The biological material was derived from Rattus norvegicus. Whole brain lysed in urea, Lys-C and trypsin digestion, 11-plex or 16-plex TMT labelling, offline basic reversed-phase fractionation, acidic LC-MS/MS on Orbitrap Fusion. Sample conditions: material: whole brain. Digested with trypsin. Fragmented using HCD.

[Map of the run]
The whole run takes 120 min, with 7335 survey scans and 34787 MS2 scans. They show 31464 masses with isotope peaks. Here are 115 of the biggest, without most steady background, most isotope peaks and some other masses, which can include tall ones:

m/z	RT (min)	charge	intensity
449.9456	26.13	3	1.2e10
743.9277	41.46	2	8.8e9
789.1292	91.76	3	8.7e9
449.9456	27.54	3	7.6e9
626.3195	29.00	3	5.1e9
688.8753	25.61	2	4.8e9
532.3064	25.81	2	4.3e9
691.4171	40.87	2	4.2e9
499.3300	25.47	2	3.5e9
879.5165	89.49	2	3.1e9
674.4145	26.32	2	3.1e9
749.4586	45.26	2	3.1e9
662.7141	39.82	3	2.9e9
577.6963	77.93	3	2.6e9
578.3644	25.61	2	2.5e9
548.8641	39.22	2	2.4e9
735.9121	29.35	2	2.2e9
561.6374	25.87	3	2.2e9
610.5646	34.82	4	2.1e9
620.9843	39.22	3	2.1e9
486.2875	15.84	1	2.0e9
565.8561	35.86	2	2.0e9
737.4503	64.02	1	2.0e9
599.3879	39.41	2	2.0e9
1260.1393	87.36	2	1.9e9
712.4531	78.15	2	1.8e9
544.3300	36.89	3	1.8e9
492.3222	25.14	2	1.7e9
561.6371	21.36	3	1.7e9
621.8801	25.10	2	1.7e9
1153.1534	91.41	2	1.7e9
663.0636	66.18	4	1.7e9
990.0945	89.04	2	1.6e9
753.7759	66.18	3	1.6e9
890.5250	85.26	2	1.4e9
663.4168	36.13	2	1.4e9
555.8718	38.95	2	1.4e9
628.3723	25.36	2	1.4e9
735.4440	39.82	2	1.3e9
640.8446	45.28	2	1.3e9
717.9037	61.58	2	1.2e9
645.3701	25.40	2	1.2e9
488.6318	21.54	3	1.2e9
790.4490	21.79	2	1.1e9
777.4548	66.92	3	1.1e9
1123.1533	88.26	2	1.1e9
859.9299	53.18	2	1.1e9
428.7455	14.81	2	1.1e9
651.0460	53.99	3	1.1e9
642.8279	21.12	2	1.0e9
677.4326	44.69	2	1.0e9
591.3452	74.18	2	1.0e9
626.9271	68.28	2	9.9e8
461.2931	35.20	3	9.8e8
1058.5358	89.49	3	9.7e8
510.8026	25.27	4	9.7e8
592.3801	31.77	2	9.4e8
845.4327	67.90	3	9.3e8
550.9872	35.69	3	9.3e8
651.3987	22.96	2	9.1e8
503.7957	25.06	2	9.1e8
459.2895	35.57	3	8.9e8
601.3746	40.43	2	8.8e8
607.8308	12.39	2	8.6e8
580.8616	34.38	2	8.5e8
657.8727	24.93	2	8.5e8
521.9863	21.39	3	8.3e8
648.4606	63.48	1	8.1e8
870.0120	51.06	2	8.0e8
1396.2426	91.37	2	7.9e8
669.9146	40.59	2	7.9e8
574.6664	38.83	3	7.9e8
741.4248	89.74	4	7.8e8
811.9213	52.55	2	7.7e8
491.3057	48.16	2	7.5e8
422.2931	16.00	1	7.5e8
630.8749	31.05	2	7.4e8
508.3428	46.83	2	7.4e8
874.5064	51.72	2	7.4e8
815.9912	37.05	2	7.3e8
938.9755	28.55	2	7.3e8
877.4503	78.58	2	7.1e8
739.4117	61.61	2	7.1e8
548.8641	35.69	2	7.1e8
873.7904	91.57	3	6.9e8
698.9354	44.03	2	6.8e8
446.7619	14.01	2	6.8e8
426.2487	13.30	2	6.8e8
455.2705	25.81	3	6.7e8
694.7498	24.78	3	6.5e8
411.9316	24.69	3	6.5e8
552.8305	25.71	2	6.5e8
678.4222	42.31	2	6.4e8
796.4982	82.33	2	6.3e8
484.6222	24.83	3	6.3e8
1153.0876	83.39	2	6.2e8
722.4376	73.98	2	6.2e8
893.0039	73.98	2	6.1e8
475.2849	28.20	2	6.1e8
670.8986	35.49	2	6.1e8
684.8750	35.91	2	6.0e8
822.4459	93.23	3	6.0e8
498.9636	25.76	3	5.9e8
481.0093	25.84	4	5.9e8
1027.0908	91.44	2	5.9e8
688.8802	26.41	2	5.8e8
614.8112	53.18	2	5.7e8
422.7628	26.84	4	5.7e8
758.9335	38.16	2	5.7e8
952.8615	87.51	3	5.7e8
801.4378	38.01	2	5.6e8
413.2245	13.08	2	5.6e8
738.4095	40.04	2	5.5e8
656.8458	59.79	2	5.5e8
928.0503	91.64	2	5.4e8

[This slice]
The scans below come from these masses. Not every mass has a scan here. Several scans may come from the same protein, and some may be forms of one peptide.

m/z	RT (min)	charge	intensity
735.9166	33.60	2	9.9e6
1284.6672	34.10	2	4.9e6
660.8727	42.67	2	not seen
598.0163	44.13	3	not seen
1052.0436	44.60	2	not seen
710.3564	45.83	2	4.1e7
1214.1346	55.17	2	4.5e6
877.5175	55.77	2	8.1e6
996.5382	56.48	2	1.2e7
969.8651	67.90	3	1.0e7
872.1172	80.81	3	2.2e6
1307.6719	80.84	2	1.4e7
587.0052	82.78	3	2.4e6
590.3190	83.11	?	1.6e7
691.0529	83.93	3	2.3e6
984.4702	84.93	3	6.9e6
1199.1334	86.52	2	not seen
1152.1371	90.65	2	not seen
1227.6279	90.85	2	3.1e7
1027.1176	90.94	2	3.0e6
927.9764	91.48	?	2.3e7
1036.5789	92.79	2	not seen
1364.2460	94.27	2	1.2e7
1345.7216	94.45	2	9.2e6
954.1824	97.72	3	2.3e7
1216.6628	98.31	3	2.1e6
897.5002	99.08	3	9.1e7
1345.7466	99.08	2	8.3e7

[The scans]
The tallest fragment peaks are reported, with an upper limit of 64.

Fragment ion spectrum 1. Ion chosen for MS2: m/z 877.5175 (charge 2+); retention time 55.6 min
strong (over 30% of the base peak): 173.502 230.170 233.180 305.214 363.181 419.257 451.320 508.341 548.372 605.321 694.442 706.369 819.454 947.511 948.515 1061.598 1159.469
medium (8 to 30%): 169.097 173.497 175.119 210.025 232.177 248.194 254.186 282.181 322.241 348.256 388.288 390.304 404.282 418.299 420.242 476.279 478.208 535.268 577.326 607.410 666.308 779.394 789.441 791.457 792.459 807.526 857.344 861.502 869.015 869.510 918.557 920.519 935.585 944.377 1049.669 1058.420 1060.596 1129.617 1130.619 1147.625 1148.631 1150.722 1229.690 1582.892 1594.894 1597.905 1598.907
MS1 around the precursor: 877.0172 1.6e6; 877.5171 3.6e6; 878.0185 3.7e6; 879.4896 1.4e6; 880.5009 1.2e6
Marked peaks:
305.214 → tag ion
419.257 → b1
451.320 → y1
476.279 → b2
508.341 → y2
577.326 → a3
605.321 → b3
607.410 → y3
694.442 → y4
706.369 → b4
791.457 → a5
807.526 → y5
819.454 → b5
918.557 → y6-NH3
935.585 → y6
947.511 → b6
1060.596 → b7
1129.617 → b8-H2O
1130.619 → b8-H2O isotope
1147.625 → b8
Candidate sequences:
- (+304.21)-NGETLQISVGK(+304.21) [99%]

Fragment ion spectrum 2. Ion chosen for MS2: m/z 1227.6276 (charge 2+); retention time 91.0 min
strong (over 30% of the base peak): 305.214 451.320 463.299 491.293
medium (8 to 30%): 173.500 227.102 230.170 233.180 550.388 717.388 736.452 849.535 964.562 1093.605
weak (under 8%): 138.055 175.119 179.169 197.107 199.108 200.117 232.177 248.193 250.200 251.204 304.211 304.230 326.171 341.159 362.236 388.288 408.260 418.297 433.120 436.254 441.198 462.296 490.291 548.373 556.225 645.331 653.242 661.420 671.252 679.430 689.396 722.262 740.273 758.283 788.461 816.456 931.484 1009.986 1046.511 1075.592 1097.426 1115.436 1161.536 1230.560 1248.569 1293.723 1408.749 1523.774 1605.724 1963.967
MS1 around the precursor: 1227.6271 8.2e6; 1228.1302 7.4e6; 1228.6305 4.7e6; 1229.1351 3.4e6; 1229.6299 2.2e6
Marked peaks:
199.108 → PE-CO internal
227.102 → PE internal
305.214 → tag ion
326.171 → PEV internal
433.120 → DDDS internal
441.198 → PEVD internal
451.320 → y1
463.299 → a1
491.293 → b1
550.388 → y2
556.225 → PEVDD internal
661.420 → y3-H2O
671.252 → PEVDDD internal
679.430 → y3
689.396 → a3
717.388 → b3
736.452 → y4
788.461 → a4
816.456 → b4
849.535 → y5
931.484 → b5
964.562 → y6
1046.511 → b6
1075.592 → y7-H2O
1093.605 → y7
1161.536 → b7
1230.560 → b8-H2O
1248.569 → b8
1293.723 → y9
1408.749 → y10
1523.774 → y11
1605.724 → b11
1963.967 → y15
Candidate sequences:
- (+304.21)-WPEVDDDSIEDLGEVK(+304.21) [99%]

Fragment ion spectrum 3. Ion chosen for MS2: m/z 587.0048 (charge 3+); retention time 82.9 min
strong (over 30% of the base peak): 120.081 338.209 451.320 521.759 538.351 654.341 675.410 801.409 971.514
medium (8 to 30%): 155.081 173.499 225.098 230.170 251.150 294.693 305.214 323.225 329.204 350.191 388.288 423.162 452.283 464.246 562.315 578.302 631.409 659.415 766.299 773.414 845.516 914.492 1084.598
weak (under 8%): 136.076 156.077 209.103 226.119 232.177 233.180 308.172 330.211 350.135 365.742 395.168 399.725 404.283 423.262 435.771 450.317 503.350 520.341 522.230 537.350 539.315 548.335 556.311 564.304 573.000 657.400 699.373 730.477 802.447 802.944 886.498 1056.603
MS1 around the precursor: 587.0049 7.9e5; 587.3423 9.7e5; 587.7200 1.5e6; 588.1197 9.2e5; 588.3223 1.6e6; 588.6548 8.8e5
Marked peaks:
120.081 → F immonium
225.098 → HS internal
251.150 → LH internal
305.214 → tag ion
308.172 → GLH internal
329.204 → y3-H2O++
338.209 → y3++
350.135 → SDF internal
423.262 → y5++
451.320 → y1
452.283 → b1
520.341 → y2-H2O
538.351 → y2
539.315 → b2
654.341 → b3
657.400 → y3-H2O
675.410 → y3
773.414 → a4
801.409 → b4
845.516 → y5
886.498 → a5
914.492 → b5
971.514 → b6
1056.603 → a7
1084.598 → b7
Candidate sequences:
- (+304.21)-FSDFLGLHSK(+304.21) [99%]

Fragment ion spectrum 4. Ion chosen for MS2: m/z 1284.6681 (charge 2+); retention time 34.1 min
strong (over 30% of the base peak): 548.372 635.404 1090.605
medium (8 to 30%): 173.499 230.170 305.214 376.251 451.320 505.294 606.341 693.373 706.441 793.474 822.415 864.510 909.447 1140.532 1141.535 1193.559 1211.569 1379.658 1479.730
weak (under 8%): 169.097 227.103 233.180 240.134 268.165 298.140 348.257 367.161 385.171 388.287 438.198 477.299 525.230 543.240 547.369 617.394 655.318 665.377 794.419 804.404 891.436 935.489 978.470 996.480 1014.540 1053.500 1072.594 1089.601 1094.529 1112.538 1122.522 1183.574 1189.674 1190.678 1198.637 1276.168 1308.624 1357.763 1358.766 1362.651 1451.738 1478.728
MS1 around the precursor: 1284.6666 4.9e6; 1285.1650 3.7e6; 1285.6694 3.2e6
Marked peaks:
169.097 → AP internal
227.103 → PE internal
240.134 → APA internal
268.165 → PAV internal
298.140 → PEA internal
305.214 → tag ion
348.257 → a1
376.251 → b1
385.171 → PEAS internal
451.320 → y1
477.299 → a2
505.294 → b2
543.240 → PEASAS internal
548.372 → y2
606.341 → b3
617.394 → y3-H2O
635.404 → y3
665.377 → a4
693.373 → b4
706.441 → y4
793.474 → y5
794.419 → a5
804.404 → b5-H2O
822.415 → b5
864.510 → y6
891.436 → b6-H2O
909.447 → b6
978.470 → b7-H2O
996.480 → b7
1053.500 → b8
1072.594 → y8-H2O
1090.605 → y8
1112.538 → a9
1122.522 → b9-H2O
1140.532 → b9
1141.535 → b9 isotope
1183.574 → a10
1189.674 → y9
1193.559 → b10-H2O
1211.569 → b10
1308.624 → b11
1357.763 → y11
1358.766 → y11 isotope
1379.658 → b12
1478.728 → b13
1479.730 → b13 isotope
Candidate sequences:
- (+304.21)-AETSESSGSAPAVPEASASPK(+304.21) [99%]

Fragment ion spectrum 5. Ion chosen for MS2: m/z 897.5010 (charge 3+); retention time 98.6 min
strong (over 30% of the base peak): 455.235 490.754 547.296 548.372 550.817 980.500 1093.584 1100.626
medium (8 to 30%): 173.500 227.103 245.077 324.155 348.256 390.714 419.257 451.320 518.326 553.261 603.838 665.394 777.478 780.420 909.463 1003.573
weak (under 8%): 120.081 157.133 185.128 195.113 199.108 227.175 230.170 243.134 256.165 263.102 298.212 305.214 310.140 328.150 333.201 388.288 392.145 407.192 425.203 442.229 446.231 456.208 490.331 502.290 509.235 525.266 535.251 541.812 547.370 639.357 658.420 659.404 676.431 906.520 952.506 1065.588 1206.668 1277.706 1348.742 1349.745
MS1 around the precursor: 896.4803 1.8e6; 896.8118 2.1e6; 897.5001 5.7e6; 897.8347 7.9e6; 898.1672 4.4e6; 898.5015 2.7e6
Marked peaks:
120.081 → F immonium
157.133 → AI-CO internal
185.128 → AI internal
195.113 → PP internal
199.108 → EP-CO internal
227.103 → EP internal
227.175 → IL internal
243.134 → LE internal
245.077 → DE internal
256.165 → LAA internal
263.102 → FD internal
298.212 → AIL internal
305.214 → tag ion
310.140 → PET-H2O internal
324.155 → EPP internal
328.150 → PET internal
392.145 → FDE internal
419.257 → b1
425.203 → PPET internal
451.320 → y1
456.208 → PETQ internal
490.331 → a2
502.290 → y6++
518.326 → b2
541.812 → y7-H2O++
548.372 → y2
550.817 → y7++
553.261 → PPETQ internal
658.420 → y3-H2O
659.404 → y3-NH3
665.394 → b3
676.431 → y3
777.478 → y4
780.420 → b4
906.520 → y5
909.463 → b5
952.506 → a6
980.500 → b6
1003.573 → y6
1065.588 → a7
1093.584 → b7
1100.626 → y7
1206.668 → b8
1277.706 → b9
1348.742 → b10
1349.745 → b10 isotope
Candidate sequences:
- (+304.21)-NVFDEAILAALEPPETQPK(+304.21) [99%]

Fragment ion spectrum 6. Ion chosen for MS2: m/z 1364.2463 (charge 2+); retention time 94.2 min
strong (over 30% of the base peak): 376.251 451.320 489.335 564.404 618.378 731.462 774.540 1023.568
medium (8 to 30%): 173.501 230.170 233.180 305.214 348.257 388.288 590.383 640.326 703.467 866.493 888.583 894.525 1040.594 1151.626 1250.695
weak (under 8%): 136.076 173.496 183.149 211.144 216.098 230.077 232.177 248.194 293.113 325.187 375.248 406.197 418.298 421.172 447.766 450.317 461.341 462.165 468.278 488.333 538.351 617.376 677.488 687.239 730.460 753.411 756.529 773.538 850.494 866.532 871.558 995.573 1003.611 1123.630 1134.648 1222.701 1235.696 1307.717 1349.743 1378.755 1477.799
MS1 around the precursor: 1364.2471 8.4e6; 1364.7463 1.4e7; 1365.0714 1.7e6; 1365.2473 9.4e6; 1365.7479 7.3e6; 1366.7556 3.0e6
Marked peaks:
136.076 → Y immonium
183.149 → PL-CO internal
211.144 → PL internal
216.098 → NT internal
230.077 → DN internal
293.113 → YE internal
305.214 → tag ion
325.187 → NPL internal
348.257 → a1
376.251 → b1
406.197 → EIY internal
421.172 → YEQ internal
451.320 → y1
461.341 → a2
462.165 → NTMD internal
489.335 → b2
564.404 → y2
590.383 → a3
618.378 → b3
677.488 → y3
703.467 → a4
731.462 → b4
756.529 → y4-H2O
774.540 → y4
866.532 → a5
871.558 → y5-NH3
888.583 → y5
894.525 → b5
995.573 → a6
1003.611 → y6
1023.568 → b6
1123.630 → a7
1134.648 → y7
1151.626 → b7
1222.701 → a8
1235.696 → y8
1250.695 → b8
1307.717 → b9
1349.743 → y9
1378.755 → b10
1477.799 → y11
Candidate sequences:
- (+304.21)-AIEIYEQVGANTMDNPLLK(+304.21) [99%]

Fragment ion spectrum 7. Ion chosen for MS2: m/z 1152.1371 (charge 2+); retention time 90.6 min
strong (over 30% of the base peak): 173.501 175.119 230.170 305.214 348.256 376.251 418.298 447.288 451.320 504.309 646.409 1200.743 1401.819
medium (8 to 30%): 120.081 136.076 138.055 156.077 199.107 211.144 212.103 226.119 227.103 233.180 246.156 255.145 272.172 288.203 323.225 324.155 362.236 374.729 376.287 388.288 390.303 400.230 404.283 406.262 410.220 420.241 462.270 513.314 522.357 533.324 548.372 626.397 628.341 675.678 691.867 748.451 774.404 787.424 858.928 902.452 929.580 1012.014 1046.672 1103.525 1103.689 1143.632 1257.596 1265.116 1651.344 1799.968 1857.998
Marked peaks:
175.119 → y1
212.103 → GPG internal
226.119 → AGP internal
255.145 → y2-NH3
272.172 → y2
305.214 → tag ion
348.256 → a1
376.251 → b1
400.230 → y4
447.288 → b2
462.270 → PGPPL internal
504.309 → b3
513.314 → y5
626.397 → y6
787.424 → b6
902.452 → b7
1046.672 → y10
1103.525 → b9
1103.689 → y11
1143.632 → parent-NH3++
1200.743 → y12
1257.596 → b11
1401.819 → y14
1799.968 → y18
Candidate sequences:
- (+304.21)-AAGPGEDSNPGPPLLLLGAPR [99%]

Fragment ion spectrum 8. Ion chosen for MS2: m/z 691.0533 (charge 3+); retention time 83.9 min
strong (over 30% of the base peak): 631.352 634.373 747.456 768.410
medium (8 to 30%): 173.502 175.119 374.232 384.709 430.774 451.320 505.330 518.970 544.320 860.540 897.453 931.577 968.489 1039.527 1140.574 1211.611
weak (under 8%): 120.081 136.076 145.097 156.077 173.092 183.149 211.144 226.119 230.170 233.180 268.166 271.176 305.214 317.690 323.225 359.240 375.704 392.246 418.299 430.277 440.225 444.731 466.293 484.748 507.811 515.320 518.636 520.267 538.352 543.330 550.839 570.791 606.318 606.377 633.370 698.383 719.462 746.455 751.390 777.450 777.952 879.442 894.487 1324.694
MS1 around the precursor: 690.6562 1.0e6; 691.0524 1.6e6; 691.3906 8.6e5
Marked peaks:
145.097 → AT-CO internal
173.092 → AT internal
175.119 → y1
271.176 → y2-NH3
305.214 → tag ion
359.240 → y3
375.704 → y7-H2O++
384.709 → y7++
392.246 → b1
430.277 → y4
440.225 → y8-H2O++
484.748 → y9++
505.330 → b2
520.267 → y10++
544.320 → y5
570.791 → y11++
606.377 → a3
631.352 → y6
634.373 → b3
719.462 → a4
747.456 → b4
751.390 → y7-NH3
768.410 → y7
860.540 → b5
879.442 → y8-H2O
897.453 → y8
931.577 → b6
968.489 → y9
1039.527 → y10
1140.574 → y11
1211.611 → y12
1324.694 → y13
Candidate sequences:
- (+304.21)-SLELIATAAEHSNAAIR [99%]

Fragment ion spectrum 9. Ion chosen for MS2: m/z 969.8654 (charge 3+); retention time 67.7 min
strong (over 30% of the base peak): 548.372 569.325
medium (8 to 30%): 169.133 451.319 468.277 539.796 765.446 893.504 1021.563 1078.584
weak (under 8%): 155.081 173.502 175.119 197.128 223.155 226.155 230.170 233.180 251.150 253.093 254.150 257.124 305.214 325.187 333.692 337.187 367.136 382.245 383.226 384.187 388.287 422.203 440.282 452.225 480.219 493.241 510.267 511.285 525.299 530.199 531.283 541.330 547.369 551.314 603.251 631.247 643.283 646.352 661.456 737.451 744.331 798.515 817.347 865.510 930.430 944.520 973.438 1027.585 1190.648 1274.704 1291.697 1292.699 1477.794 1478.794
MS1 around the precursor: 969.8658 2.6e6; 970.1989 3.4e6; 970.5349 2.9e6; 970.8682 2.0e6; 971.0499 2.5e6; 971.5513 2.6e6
Marked peaks:
155.081 → GP internal
169.133 → PV-CO internal
197.128 → PV internal
223.155 → HI-CO internal
251.150 → HI internal
253.093 → DH internal
254.150 → GPV internal
257.124 → QQ internal
305.214 → tag ion
325.187 → PVQ internal
367.136 → GGDH internal
440.282 → a1
451.319 → y1
468.277 → b1
510.267 → PVQQG internal
541.330 → a2
548.372 → y2
551.314 → b2-H2O
569.325 → b2
646.352 → y9++
661.456 → y3
737.451 → a4
765.446 → b4
798.515 → y4
865.510 → a5
893.504 → b5
1021.563 → b6
1027.585 → y7
1078.584 → b7
1190.648 → y8
1274.704 → b9
1291.697 → y9
1292.699 → y9 isotope
1477.794 → y11
1478.794 → y11 isotope
Candidate sequences:
- (+304.21)-YTPVQQGPVGVSVTYGGDHIPK(+304.21) [99%]

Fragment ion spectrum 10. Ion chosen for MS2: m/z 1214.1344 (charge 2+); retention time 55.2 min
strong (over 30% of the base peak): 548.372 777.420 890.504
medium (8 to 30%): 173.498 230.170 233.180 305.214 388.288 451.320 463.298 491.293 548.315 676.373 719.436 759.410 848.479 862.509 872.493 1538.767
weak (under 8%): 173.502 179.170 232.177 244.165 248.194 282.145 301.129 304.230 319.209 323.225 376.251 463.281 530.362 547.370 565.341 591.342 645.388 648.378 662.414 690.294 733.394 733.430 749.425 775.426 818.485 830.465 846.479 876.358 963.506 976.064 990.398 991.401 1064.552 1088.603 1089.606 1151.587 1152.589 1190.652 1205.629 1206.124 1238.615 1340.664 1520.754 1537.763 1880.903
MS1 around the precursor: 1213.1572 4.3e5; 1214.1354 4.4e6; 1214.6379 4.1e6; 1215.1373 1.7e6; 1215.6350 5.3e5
Marked peaks:
305.214 → tag ion
451.320 → y1
463.298 → a1
491.293 → b1
530.362 → y2-H2O
548.315 → b2
548.372 → y2
645.388 → y3-NH3
648.378 → a3
662.414 → y3
676.373 → b3
719.436 → y4
749.425 → a4
759.410 → b4-H2O
777.420 → b4
830.465 → y5-H2O
848.479 → y5
862.509 → a5
872.493 → b5-H2O
890.504 → b5
963.506 → y6
1064.552 → y7
1088.603 → b7
1089.606 → b7 isotope
1151.587 → y8
1152.589 → y8 isotope
1205.629 → parent-NH3++
1206.124 → parent-NH3++ isotope
1238.615 → y9
1537.763 → y12
Candidate sequences:
- (+304.21)-WGQTLPTTSSTDEGNPK(+304.21) [99%]

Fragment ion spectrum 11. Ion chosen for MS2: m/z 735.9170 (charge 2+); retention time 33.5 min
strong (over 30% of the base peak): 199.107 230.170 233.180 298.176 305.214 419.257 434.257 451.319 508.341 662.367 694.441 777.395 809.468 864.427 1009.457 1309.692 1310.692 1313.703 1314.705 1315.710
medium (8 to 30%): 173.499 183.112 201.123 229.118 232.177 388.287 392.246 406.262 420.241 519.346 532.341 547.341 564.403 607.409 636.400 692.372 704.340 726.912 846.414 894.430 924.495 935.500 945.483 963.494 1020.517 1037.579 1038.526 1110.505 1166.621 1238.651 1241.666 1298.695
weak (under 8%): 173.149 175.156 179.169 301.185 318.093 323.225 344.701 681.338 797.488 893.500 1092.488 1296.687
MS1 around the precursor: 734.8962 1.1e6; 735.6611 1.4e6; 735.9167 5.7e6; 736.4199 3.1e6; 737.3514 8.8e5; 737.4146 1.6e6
Marked peaks:
201.123 → ID-CO internal
229.118 → ID internal
305.214 → tag ion
318.093 → DDS internal
406.262 → a1
434.257 → b1
451.319 → y1
508.341 → y2
519.346 → a2
547.341 → b2
607.409 → y3
662.367 → b3
694.441 → y4
726.912 → parent-H2O++
777.395 → b4
809.468 → y5
846.414 → b5-H2O
864.427 → b5
924.495 → y6
935.500 → a6
945.483 → b6-H2O
963.494 → b6
1020.517 → b7
1037.579 → y7
Candidate sequences:
- (+304.21)-EIDDSVGK(+304.21) [99%]

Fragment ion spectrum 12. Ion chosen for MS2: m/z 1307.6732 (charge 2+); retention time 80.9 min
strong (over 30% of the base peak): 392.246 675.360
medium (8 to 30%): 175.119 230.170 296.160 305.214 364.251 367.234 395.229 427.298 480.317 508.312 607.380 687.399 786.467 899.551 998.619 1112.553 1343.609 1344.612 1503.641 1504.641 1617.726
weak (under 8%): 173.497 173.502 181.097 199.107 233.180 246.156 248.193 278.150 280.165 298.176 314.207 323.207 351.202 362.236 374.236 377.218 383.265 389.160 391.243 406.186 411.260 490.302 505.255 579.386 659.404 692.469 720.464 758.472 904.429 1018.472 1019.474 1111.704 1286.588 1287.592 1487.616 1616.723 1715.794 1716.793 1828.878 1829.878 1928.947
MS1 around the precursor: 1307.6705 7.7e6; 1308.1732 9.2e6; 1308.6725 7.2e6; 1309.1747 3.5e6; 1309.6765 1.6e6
Marked peaks:
175.119 → y1
181.097 → PT-H2O internal
199.107 → PT internal
246.156 → y2
278.150 → PPT-H2O internal
280.165 → PTV-H2O internal
296.160 → PPT internal
298.176 → PTV internal
305.214 → tag ion
314.207 → TVL internal
364.251 → a1
389.160 → y3-NH3
392.246 → b1
395.229 → PPTV internal
406.186 → y3
411.260 → PTVL internal
505.255 → y4
508.312 → PPTVL internal
607.380 → PPTVLV internal
659.404 → a4
675.360 → y6
687.399 → b4
758.472 → a5
786.467 → b5
899.551 → b6
904.429 → y9
998.619 → b7
1018.472 → y10
1019.474 → y10 isotope
1111.704 → b8
1286.588 → y13
1287.592 → y13 isotope
1343.609 → y14
1344.612 → y14 isotope
1503.641 → y15
1504.641 → y15 isotope
1616.723 → y16
1617.726 → y16 isotope
1715.794 → y17
1716.793 → y17 isotope
1828.878 → y18
1829.878 → y18 isotope
Candidate sequences:
- (+304.21)-SPPTVLVIC(+57.02)GPGNNGGDGLVC(+57.02)AR [99%]

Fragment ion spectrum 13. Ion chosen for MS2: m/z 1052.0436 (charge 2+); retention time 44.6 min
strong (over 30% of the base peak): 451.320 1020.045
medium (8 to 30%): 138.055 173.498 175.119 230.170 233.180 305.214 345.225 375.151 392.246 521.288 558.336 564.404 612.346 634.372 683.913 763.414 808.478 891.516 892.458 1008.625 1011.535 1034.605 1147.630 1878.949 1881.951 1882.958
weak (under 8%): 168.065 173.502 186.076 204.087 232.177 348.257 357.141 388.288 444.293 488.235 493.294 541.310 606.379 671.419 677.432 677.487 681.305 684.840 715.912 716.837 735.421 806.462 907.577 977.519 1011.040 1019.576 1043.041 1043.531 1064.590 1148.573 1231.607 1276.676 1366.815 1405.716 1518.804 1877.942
Marked peaks:
175.119 → y1
305.214 → tag ion
345.225 → y3
392.246 → b1
444.293 → y4
493.294 → a2
521.288 → b2
541.310 → y5-NH3
558.336 → y5
606.379 → a3
634.372 → b3
671.419 → y6
716.837 → b9++
735.421 → a4
763.414 → b4
808.478 → y7
891.516 → y8-CH4SO
892.458 → b5
1019.576 → y9-CH4SO
1020.045 → parent-CH4SO++
1043.041 → parent-H2O++
1043.531 → parent-NH3++
1147.630 → y10-CH4SO
1148.573 → b7
1231.607 → b8-CH4SO
1276.676 → y11-CH4SO
1405.716 → y12-CH4SO
1518.804 → y13-CH4SO
Candidate sequences:
- (+304.21)-SELEEQQM(+15.99)HLNVGLR [99%]

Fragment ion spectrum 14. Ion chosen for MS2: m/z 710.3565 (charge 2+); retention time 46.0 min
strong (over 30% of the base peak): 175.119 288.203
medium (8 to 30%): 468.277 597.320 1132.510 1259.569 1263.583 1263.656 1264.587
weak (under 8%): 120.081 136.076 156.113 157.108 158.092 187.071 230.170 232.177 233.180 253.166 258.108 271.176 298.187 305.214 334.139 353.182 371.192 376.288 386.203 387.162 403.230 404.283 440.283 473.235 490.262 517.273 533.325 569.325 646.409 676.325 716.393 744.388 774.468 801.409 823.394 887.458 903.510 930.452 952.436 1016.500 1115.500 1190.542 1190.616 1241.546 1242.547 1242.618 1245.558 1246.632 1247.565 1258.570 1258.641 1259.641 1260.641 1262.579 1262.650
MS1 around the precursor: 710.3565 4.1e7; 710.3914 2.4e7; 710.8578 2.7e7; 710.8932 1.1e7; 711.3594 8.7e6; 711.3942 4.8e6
Marked peaks:
120.081 → F immonium
136.076 → Y immonium
157.108 → y1-H2O
158.092 → y1-NH3
175.119 → y1
187.071 → GE internal
271.176 → y2-NH3
288.203 → y2
305.214 → tag ion
334.139 → EFG internal
386.203 → y3-NH3
403.230 → y3
440.283 → a1
468.277 → b1
473.235 → y4-NH3
490.262 → y4
569.325 → a2
597.320 → b2
676.325 → y6
716.393 → a3
744.388 → b3
801.409 → b4
823.394 → y7
930.452 → b5
952.436 → y8
1132.510 → b7
Candidate sequences:
- (+304.21)-YEFGESDLR [99%]
Further peaks fit a co-eluting peptide: (+304.21)-VELQELNDR (2+, m/z 710.39): y4 517.273, b2 533.325, b3 646.409, b4 774.468, y7 887.458, b5 903.510, y8 1016.500

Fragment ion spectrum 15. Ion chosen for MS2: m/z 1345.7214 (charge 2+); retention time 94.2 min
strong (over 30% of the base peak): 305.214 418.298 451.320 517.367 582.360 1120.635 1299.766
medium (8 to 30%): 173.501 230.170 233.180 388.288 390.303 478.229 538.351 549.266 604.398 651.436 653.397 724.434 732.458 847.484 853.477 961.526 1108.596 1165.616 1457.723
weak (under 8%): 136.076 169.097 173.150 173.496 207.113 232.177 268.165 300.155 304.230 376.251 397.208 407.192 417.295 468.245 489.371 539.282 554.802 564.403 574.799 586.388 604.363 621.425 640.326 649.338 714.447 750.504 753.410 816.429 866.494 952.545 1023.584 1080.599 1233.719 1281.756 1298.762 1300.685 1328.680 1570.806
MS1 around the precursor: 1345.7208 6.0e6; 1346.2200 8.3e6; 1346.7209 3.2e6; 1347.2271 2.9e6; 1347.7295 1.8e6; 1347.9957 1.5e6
Marked peaks:
136.076 → Y immonium
169.097 → PA internal
268.165 → PAV internal
300.155 → AVE internal
305.214 → tag ion
390.303 → a1
397.208 → PAVE internal
418.298 → b1
451.320 → y1
468.245 → PAVEA internal
489.371 → a2
517.367 → b2
539.282 → PAVEAA internal
582.360 → y2
586.388 → b3-H2O
604.398 → b3
653.397 → y3
714.447 → b4-H2O
724.434 → y4
732.458 → b4
847.484 → b5
853.477 → y5
952.545 → y6
961.526 → b6
1023.584 → y7
1080.599 → a7
1108.596 → b7
1120.635 → y8
1165.616 → b8
1233.719 → y9
1300.685 → a9
1328.680 → b9
1457.723 → b10
1570.806 → b11
Candidate sequences:
- (+304.21)-LVSQDNFGYELPAVEAAMK(+304.21) [99%]

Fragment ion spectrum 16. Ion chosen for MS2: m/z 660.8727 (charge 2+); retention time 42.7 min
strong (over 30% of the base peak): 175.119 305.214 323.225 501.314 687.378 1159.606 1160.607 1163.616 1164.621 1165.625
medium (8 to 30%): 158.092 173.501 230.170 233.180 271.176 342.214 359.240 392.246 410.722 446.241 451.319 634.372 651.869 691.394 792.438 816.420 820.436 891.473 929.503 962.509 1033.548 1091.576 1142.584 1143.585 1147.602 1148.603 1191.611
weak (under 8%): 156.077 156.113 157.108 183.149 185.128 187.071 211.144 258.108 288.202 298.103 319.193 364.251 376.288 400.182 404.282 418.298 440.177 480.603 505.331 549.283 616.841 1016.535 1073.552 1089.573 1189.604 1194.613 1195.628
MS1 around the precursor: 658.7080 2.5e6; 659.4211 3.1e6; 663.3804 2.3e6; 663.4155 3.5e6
Marked peaks:
157.108 → y1-H2O
158.092 → y1-NH3
175.119 → y1
258.108 → GEA internal
271.176 → y2-NH3
288.202 → y2
305.214 → tag ion
342.214 → y3-NH3
359.240 → y3
364.251 → a1
392.246 → b1
501.314 → y5
505.331 → b2
634.372 → b3
651.869 → parent-H2O++
687.378 → y7
691.394 → b4
792.438 → a5
816.420 → y8
820.436 → b5
891.473 → b6
929.503 → y9
962.509 → b7
1033.548 → b8
Candidate sequences:
- (+304.21)-SLEGEAAALR [99%]

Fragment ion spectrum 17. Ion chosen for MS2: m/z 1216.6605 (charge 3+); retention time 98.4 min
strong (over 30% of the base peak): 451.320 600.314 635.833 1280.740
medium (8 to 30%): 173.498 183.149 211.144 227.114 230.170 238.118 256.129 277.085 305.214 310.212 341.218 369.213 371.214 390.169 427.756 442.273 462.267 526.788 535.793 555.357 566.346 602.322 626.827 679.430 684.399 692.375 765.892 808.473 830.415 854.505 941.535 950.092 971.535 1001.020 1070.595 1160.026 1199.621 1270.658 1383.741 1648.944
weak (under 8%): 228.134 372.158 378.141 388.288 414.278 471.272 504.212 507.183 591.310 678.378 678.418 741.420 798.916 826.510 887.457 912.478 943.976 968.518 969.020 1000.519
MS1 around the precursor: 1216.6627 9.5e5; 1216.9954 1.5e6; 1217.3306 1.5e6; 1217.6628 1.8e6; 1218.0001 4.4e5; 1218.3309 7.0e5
Marked peaks:
183.149 → LP-CO internal
211.144 → LP internal
228.134 → LN internal
238.118 → PTG-H2O internal
256.129 → PTG internal
277.085 → M(+15.99)E internal
305.214 → tag ion
310.212 → PIV internal
341.218 → LNL internal
369.213 → LPTG internal
371.214 → b4++
372.158 → IM(+15.99)E-H2O internal
390.169 → IM(+15.99)E internal
414.278 → a1
427.756 → b5++
442.273 → b1
451.320 → y1
462.267 → b6-H2O++
471.272 → b6++
504.212 → M(+15.99)ELN internal
526.788 → b7-H2O++
535.793 → b7++
555.357 → b2
566.346 → y2
591.310 → b8-H2O++
600.314 → b8++
602.322 → PIVYE internal
626.827 → b9-H2O++
635.833 → b9++
679.430 → y3
684.399 → b3
692.375 → b10++
741.420 → b4
765.892 → b11++
808.473 → y4
826.510 → a5
830.415 → b12++
854.505 → b5
941.535 → b6
943.976 → b14++
971.535 → y5
1000.519 → b15++
1001.020 → b15++ isotope
1199.621 → b8
1270.658 → b9
1280.740 → y8
1383.741 → b10
1648.944 → y12
Candidate sequences:
- (+304.21)-HLEGLSEEAIM(+15.99)ELNLPTGIPIVYELDK(+304.21) [99%]

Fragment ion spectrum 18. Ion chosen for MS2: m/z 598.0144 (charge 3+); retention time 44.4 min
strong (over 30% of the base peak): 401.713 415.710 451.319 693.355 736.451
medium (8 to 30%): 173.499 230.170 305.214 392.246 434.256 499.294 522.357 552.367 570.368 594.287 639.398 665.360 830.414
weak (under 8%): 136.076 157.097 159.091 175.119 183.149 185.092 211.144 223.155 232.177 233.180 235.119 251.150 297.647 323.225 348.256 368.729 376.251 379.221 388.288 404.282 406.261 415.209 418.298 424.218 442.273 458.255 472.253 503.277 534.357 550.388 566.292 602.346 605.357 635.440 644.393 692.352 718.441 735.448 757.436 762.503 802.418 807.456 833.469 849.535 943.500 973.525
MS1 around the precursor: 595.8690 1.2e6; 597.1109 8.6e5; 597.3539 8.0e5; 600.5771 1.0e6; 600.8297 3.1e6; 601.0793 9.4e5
Marked peaks:
157.097 → PS-CO internal
183.149 → IP-CO internal
185.092 → PS internal
211.144 → IP internal
223.155 → HI-CO internal
251.150 → HI internal
305.214 → tag ion
368.729 → y4++
406.261 → a1
415.710 → b4++
434.256 → b1
451.319 → y1
472.253 → b5++
534.357 → y2-H2O
552.367 → y2
566.292 → a2
594.287 → b2
639.398 → y3
665.360 → a3
693.355 → b3
718.441 → y4-H2O
736.451 → y4
802.418 → a4
830.414 → b4
849.535 → y5
943.500 → b5
Candidate sequences:
- (+304.21)-EC(+57.02)VHIIPSTK(+304.21) [99%]

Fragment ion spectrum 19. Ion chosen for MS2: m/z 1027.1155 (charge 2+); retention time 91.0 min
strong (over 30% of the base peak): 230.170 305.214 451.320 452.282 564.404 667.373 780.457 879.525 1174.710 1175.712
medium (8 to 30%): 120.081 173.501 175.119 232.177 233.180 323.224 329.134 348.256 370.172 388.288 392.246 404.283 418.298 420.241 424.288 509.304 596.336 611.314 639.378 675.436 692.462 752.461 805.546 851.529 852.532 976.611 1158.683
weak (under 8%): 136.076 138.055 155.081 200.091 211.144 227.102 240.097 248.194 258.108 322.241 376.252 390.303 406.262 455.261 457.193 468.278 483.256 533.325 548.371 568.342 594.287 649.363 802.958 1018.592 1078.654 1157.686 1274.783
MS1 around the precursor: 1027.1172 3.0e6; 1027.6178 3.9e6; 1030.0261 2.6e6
Marked peaks:
120.081 → F immonium
305.214 → tag ion
370.172 → PTGN internal
424.288 → a1
451.320 → y1
452.282 → b1
483.256 → PTGNL internal
509.304 → b2
564.404 → y2
568.342 → a3
596.336 → b3
611.314 → PTGNLQ internal
639.378 → a4
649.363 → b4-H2O
667.373 → b4
675.436 → y3-NH3
692.462 → y3
752.461 → a5
780.457 → b5
805.546 → y4
851.529 → a6
879.525 → b6
976.611 → y6
1157.686 → y8-NH3
1158.683 → y8-NH3 isotope
1174.710 → y8
1175.712 → y8 isotope
Candidate sequences:
- (+304.21)-FGSALVPTGNLQLK(+304.21) [99%]

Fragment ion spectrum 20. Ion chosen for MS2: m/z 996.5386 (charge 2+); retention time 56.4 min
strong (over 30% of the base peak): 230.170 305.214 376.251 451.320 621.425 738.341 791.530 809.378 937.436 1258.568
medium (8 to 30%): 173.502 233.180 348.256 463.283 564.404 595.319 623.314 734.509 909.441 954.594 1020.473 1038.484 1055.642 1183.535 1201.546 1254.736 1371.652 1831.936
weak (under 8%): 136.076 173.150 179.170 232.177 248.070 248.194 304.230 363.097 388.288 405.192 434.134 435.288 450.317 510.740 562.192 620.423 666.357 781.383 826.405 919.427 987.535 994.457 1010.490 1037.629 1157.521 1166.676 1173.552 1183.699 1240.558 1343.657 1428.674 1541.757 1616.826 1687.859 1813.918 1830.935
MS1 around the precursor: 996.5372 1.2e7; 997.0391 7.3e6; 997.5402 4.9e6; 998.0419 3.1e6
Marked peaks:
136.076 → Y immonium
248.070 → SC(+57.02) internal
305.214 → tag ion
348.256 → a1
363.097 → SC(+57.02)D internal
376.251 → b1
434.134 → SC(+57.02)DA internal
435.288 → a2
451.320 → y1
463.283 → b2
564.404 → y2
595.319 → a3
621.425 → y3
623.314 → b3
734.509 → y4
738.341 → b4
781.383 → a5
791.530 → y5
809.378 → b5
909.441 → a6
919.427 → b6-H2O
937.436 → b6
954.594 → y6
987.535 → parent-H2O++
1010.490 → a7
1020.473 → b7-H2O
1037.629 → y7-H2O
1038.484 → b7
1055.642 → y7
1166.676 → y8-NH3
1173.552 → a8
1183.535 → b8-H2O
1183.699 → y8
1201.546 → b8
1240.558 → b9-H2O
1254.736 → y9
1258.568 → b9
1343.657 → a10
1371.652 → b10
1428.674 → b11
1541.757 → b12
1616.826 → y12
Candidate sequences:
- (+304.21)-ASC(+57.02)DAQTYGIGLK(+304.21) [99%]

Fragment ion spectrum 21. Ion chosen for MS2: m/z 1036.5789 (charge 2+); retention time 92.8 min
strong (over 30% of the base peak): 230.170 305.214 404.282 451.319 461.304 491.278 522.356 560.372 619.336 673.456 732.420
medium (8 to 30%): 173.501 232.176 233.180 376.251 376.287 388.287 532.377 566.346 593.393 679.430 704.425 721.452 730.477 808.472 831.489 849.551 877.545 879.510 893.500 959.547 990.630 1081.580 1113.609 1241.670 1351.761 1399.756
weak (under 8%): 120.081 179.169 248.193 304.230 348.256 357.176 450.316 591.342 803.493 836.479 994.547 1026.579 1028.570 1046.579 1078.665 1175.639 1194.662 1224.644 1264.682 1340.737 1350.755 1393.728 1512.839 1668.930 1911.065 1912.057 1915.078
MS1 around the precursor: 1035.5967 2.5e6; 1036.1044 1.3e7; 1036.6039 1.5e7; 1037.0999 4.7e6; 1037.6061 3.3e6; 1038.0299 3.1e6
Marked peaks:
120.081 → F immonium
305.214 → tag ion
348.256 → a1
357.176 → DQL internal
376.251 → b1
451.319 → y1
491.278 → b2
566.346 → y2
591.342 → a3
619.336 → b3
679.430 → y3
704.425 → a4
732.420 → b4
803.493 → a5
808.472 → y4
831.489 → b5
879.510 → y5
959.547 → b6
1026.579 → y6
1028.570 → b7-H2O
1046.579 → b7
1113.609 → y7
1175.639 → b8-H2O
1224.644 → y8-NH3
1241.670 → y8
1264.682 → b9
1340.737 → y9
1393.728 → b10
Candidate sequences:
- (+304.21)-ADQLVQSFAELDK(+304.21) [99%]

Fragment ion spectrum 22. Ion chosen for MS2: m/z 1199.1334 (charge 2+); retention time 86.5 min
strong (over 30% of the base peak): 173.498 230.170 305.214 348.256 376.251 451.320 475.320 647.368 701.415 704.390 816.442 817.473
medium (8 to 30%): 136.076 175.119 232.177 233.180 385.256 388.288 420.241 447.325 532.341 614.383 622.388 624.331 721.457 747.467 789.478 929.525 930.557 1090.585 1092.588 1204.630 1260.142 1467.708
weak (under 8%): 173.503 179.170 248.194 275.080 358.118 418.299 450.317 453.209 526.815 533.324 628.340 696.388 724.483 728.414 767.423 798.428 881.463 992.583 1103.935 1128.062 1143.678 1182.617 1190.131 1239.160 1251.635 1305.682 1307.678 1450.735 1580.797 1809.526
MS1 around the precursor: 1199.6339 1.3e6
Marked peaks:
136.076 → Y immonium
275.080 → C(+57.02)N internal
305.214 → tag ion
348.256 → a1
376.251 → b1
447.325 → a2
451.320 → y1
475.320 → b2
532.341 → b3
614.383 → y2
647.368 → b4
701.415 → y3
704.390 → b5
789.478 → a6
798.428 → y4-H2O
816.442 → y4
817.473 → b6
929.525 → y5
930.557 → b7
1090.585 → b8
1092.588 → y6
1190.131 → parent-H2O++
1204.630 → b9
1305.682 → b10
1307.678 → y8
1450.735 → b11-H2O
1467.708 → y9
1580.797 → y10
Candidate sequences:
- (+304.21)-AVGDGILC(+57.02)NTYIDSYK(+304.21) [99%]

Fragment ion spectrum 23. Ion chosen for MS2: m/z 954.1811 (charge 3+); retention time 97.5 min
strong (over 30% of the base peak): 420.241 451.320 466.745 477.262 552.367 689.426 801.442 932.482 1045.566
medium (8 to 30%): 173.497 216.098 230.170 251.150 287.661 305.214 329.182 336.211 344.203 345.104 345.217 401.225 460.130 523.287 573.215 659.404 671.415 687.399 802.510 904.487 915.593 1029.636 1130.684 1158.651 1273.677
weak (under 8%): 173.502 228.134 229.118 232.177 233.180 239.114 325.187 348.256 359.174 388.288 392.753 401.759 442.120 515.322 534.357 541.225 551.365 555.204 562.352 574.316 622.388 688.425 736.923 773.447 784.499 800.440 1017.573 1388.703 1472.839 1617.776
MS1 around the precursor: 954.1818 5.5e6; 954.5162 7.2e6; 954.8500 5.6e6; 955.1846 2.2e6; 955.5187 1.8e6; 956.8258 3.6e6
Marked peaks:
216.098 → TN internal
228.134 → LN internal
229.118 → LD internal
239.114 → HT internal
251.150 → IH internal
305.214 → tag ion
325.187 → PLN internal
329.182 → LTN internal
336.211 → y3-H2O++
345.104 → DDGG internal
345.217 → y3++
359.174 → LNM internal
392.753 → y4-H2O++
401.759 → y4++
420.241 → b1
451.320 → y1
477.262 → b2
515.322 → y6++
534.357 → y2-H2O
552.367 → y2
574.316 → b3
622.388 → y8++
659.404 → a4
671.415 → y3-H2O
687.399 → b4
689.426 → y3
736.923 → y11++
773.447 → a5
784.499 → y4-H2O
801.442 → b5
802.510 → y4
904.487 → a6
915.593 → y5
932.482 → b6
1017.573 → a7
1029.636 → y6
1045.566 → b7
1130.684 → y7
1158.651 → b8
1273.677 → b9
1388.703 → b10
1472.839 → y11
1617.776 → b13
Candidate sequences:
- (+304.21)-DGPLNMILDDGGDLTNLIHTK(+304.21) [99%]

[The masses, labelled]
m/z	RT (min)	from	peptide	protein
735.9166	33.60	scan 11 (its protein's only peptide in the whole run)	(+304.21)-EIDDSVGK(+304.21)	Galns (rests on one peptide)
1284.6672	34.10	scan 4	(+304.21)-AETSESSGSAPAVPEASASPK(+304.21)	Mecp2
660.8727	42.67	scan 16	(+304.21)-SLEGEAAALR	a variant or close relative of Nefh
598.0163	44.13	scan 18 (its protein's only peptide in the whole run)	(+304.21)-EC(+57.02)VHIIPSTK(+304.21)	Trpm3 (rests on one peptide)
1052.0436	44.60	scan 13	(+304.21)-SELEEQQM(+15.99)HLNVGLR	Dync1h1
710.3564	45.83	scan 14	(+304.21)-YEFGESDLR	Dync1h1
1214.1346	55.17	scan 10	(+304.21)-WGQTLPTTSSTDEGNPK(+304.21)	Sptbn4
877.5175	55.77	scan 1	(+304.21)-NGETLQISVGK(+304.21)	Tmx4
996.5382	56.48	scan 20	(+304.21)-ASC(+57.02)DAQTYGIGLK(+304.21)	Etfdh
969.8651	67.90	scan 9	(+304.21)-YTPVQQGPVGVSVTYGGDHIPK(+304.21)	Flna
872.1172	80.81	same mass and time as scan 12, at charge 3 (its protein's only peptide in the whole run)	(+304.21)-SPPTVLVIC(+57.02)GPGNNGGDGLVC(+57.02)AR	Naxe (rests on one peptide)
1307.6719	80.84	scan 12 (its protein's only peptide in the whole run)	(+304.21)-SPPTVLVIC(+57.02)GPGNNGGDGLVC(+57.02)AR	Naxe (rests on one peptide)
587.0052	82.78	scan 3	(+304.21)-FSDFLGLHSK(+304.21)	Snx2
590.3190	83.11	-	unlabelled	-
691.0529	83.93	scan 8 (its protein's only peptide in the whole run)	(+304.21)-SLELIATAAEHSNAAIR	Fgd1 (rests on one peptide)
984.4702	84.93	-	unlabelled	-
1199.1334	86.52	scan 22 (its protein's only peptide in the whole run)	(+304.21)-AVGDGILC(+57.02)NTYIDSYK(+304.21)	Pdcd4 (rests on one peptide)
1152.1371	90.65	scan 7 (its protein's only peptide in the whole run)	(+304.21)-AAGPGEDSNPGPPLLLLGAPR	Similar to 2310047B19Rik protein (Predicted), isoform CRA_a (A6JNW4) (rests on one peptide)
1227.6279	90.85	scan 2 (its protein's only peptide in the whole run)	(+304.21)-WPEVDDDSIEDLGEVK(+304.21)	Denr (rests on one peptide)
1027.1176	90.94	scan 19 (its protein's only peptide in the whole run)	(+304.21)-FGSALVPTGNLQLK(+304.21)	Qtrt1 (rests on one peptide)
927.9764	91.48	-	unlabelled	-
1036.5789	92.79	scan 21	(+304.21)-ADQLVQSFAELDK(+304.21)	Sptbn4
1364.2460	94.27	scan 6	(+304.21)-AIEIYEQVGANTMDNPLLK(+304.21)	Napb
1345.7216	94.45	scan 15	(+304.21)-LVSQDNFGYELPAVEAAMK(+304.21)	Sptbn4
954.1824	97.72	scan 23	(+304.21)-DGPLNMILDDGGDLTNLIHTK(+304.21)	Ahcy
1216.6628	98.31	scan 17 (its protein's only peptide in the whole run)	(+304.21)-HLEGLSEEAIM(+15.99)ELNLPTGIPIVYELDK(+304.21)	Pgam1 (rests on one peptide)
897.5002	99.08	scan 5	(+304.21)-NVFDEAILAALEPPETQPK(+304.21)	a variant or close relative of Cdc42
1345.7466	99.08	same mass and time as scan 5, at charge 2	(+304.21)-NVFDEAILAALEPPETQPK(+304.21)	a variant or close relative of Cdc42

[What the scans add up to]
- Scans 10, 15 and 21: 3 peptides of Spectrin, beta, non-erythrocytic 4 (Sptbn4, A0A0G2K677). These scans cover residues 500-518, 1456-1468 and 2580-2596 of its 2609 residues.
- Scans 13 and 14: 2 peptides of Cytoplasmic dynein 1 heavy chain 1 (Dync1h1, P38650). These scans cover residues 3190-3204 and 4203-4211 of its 4644 residues.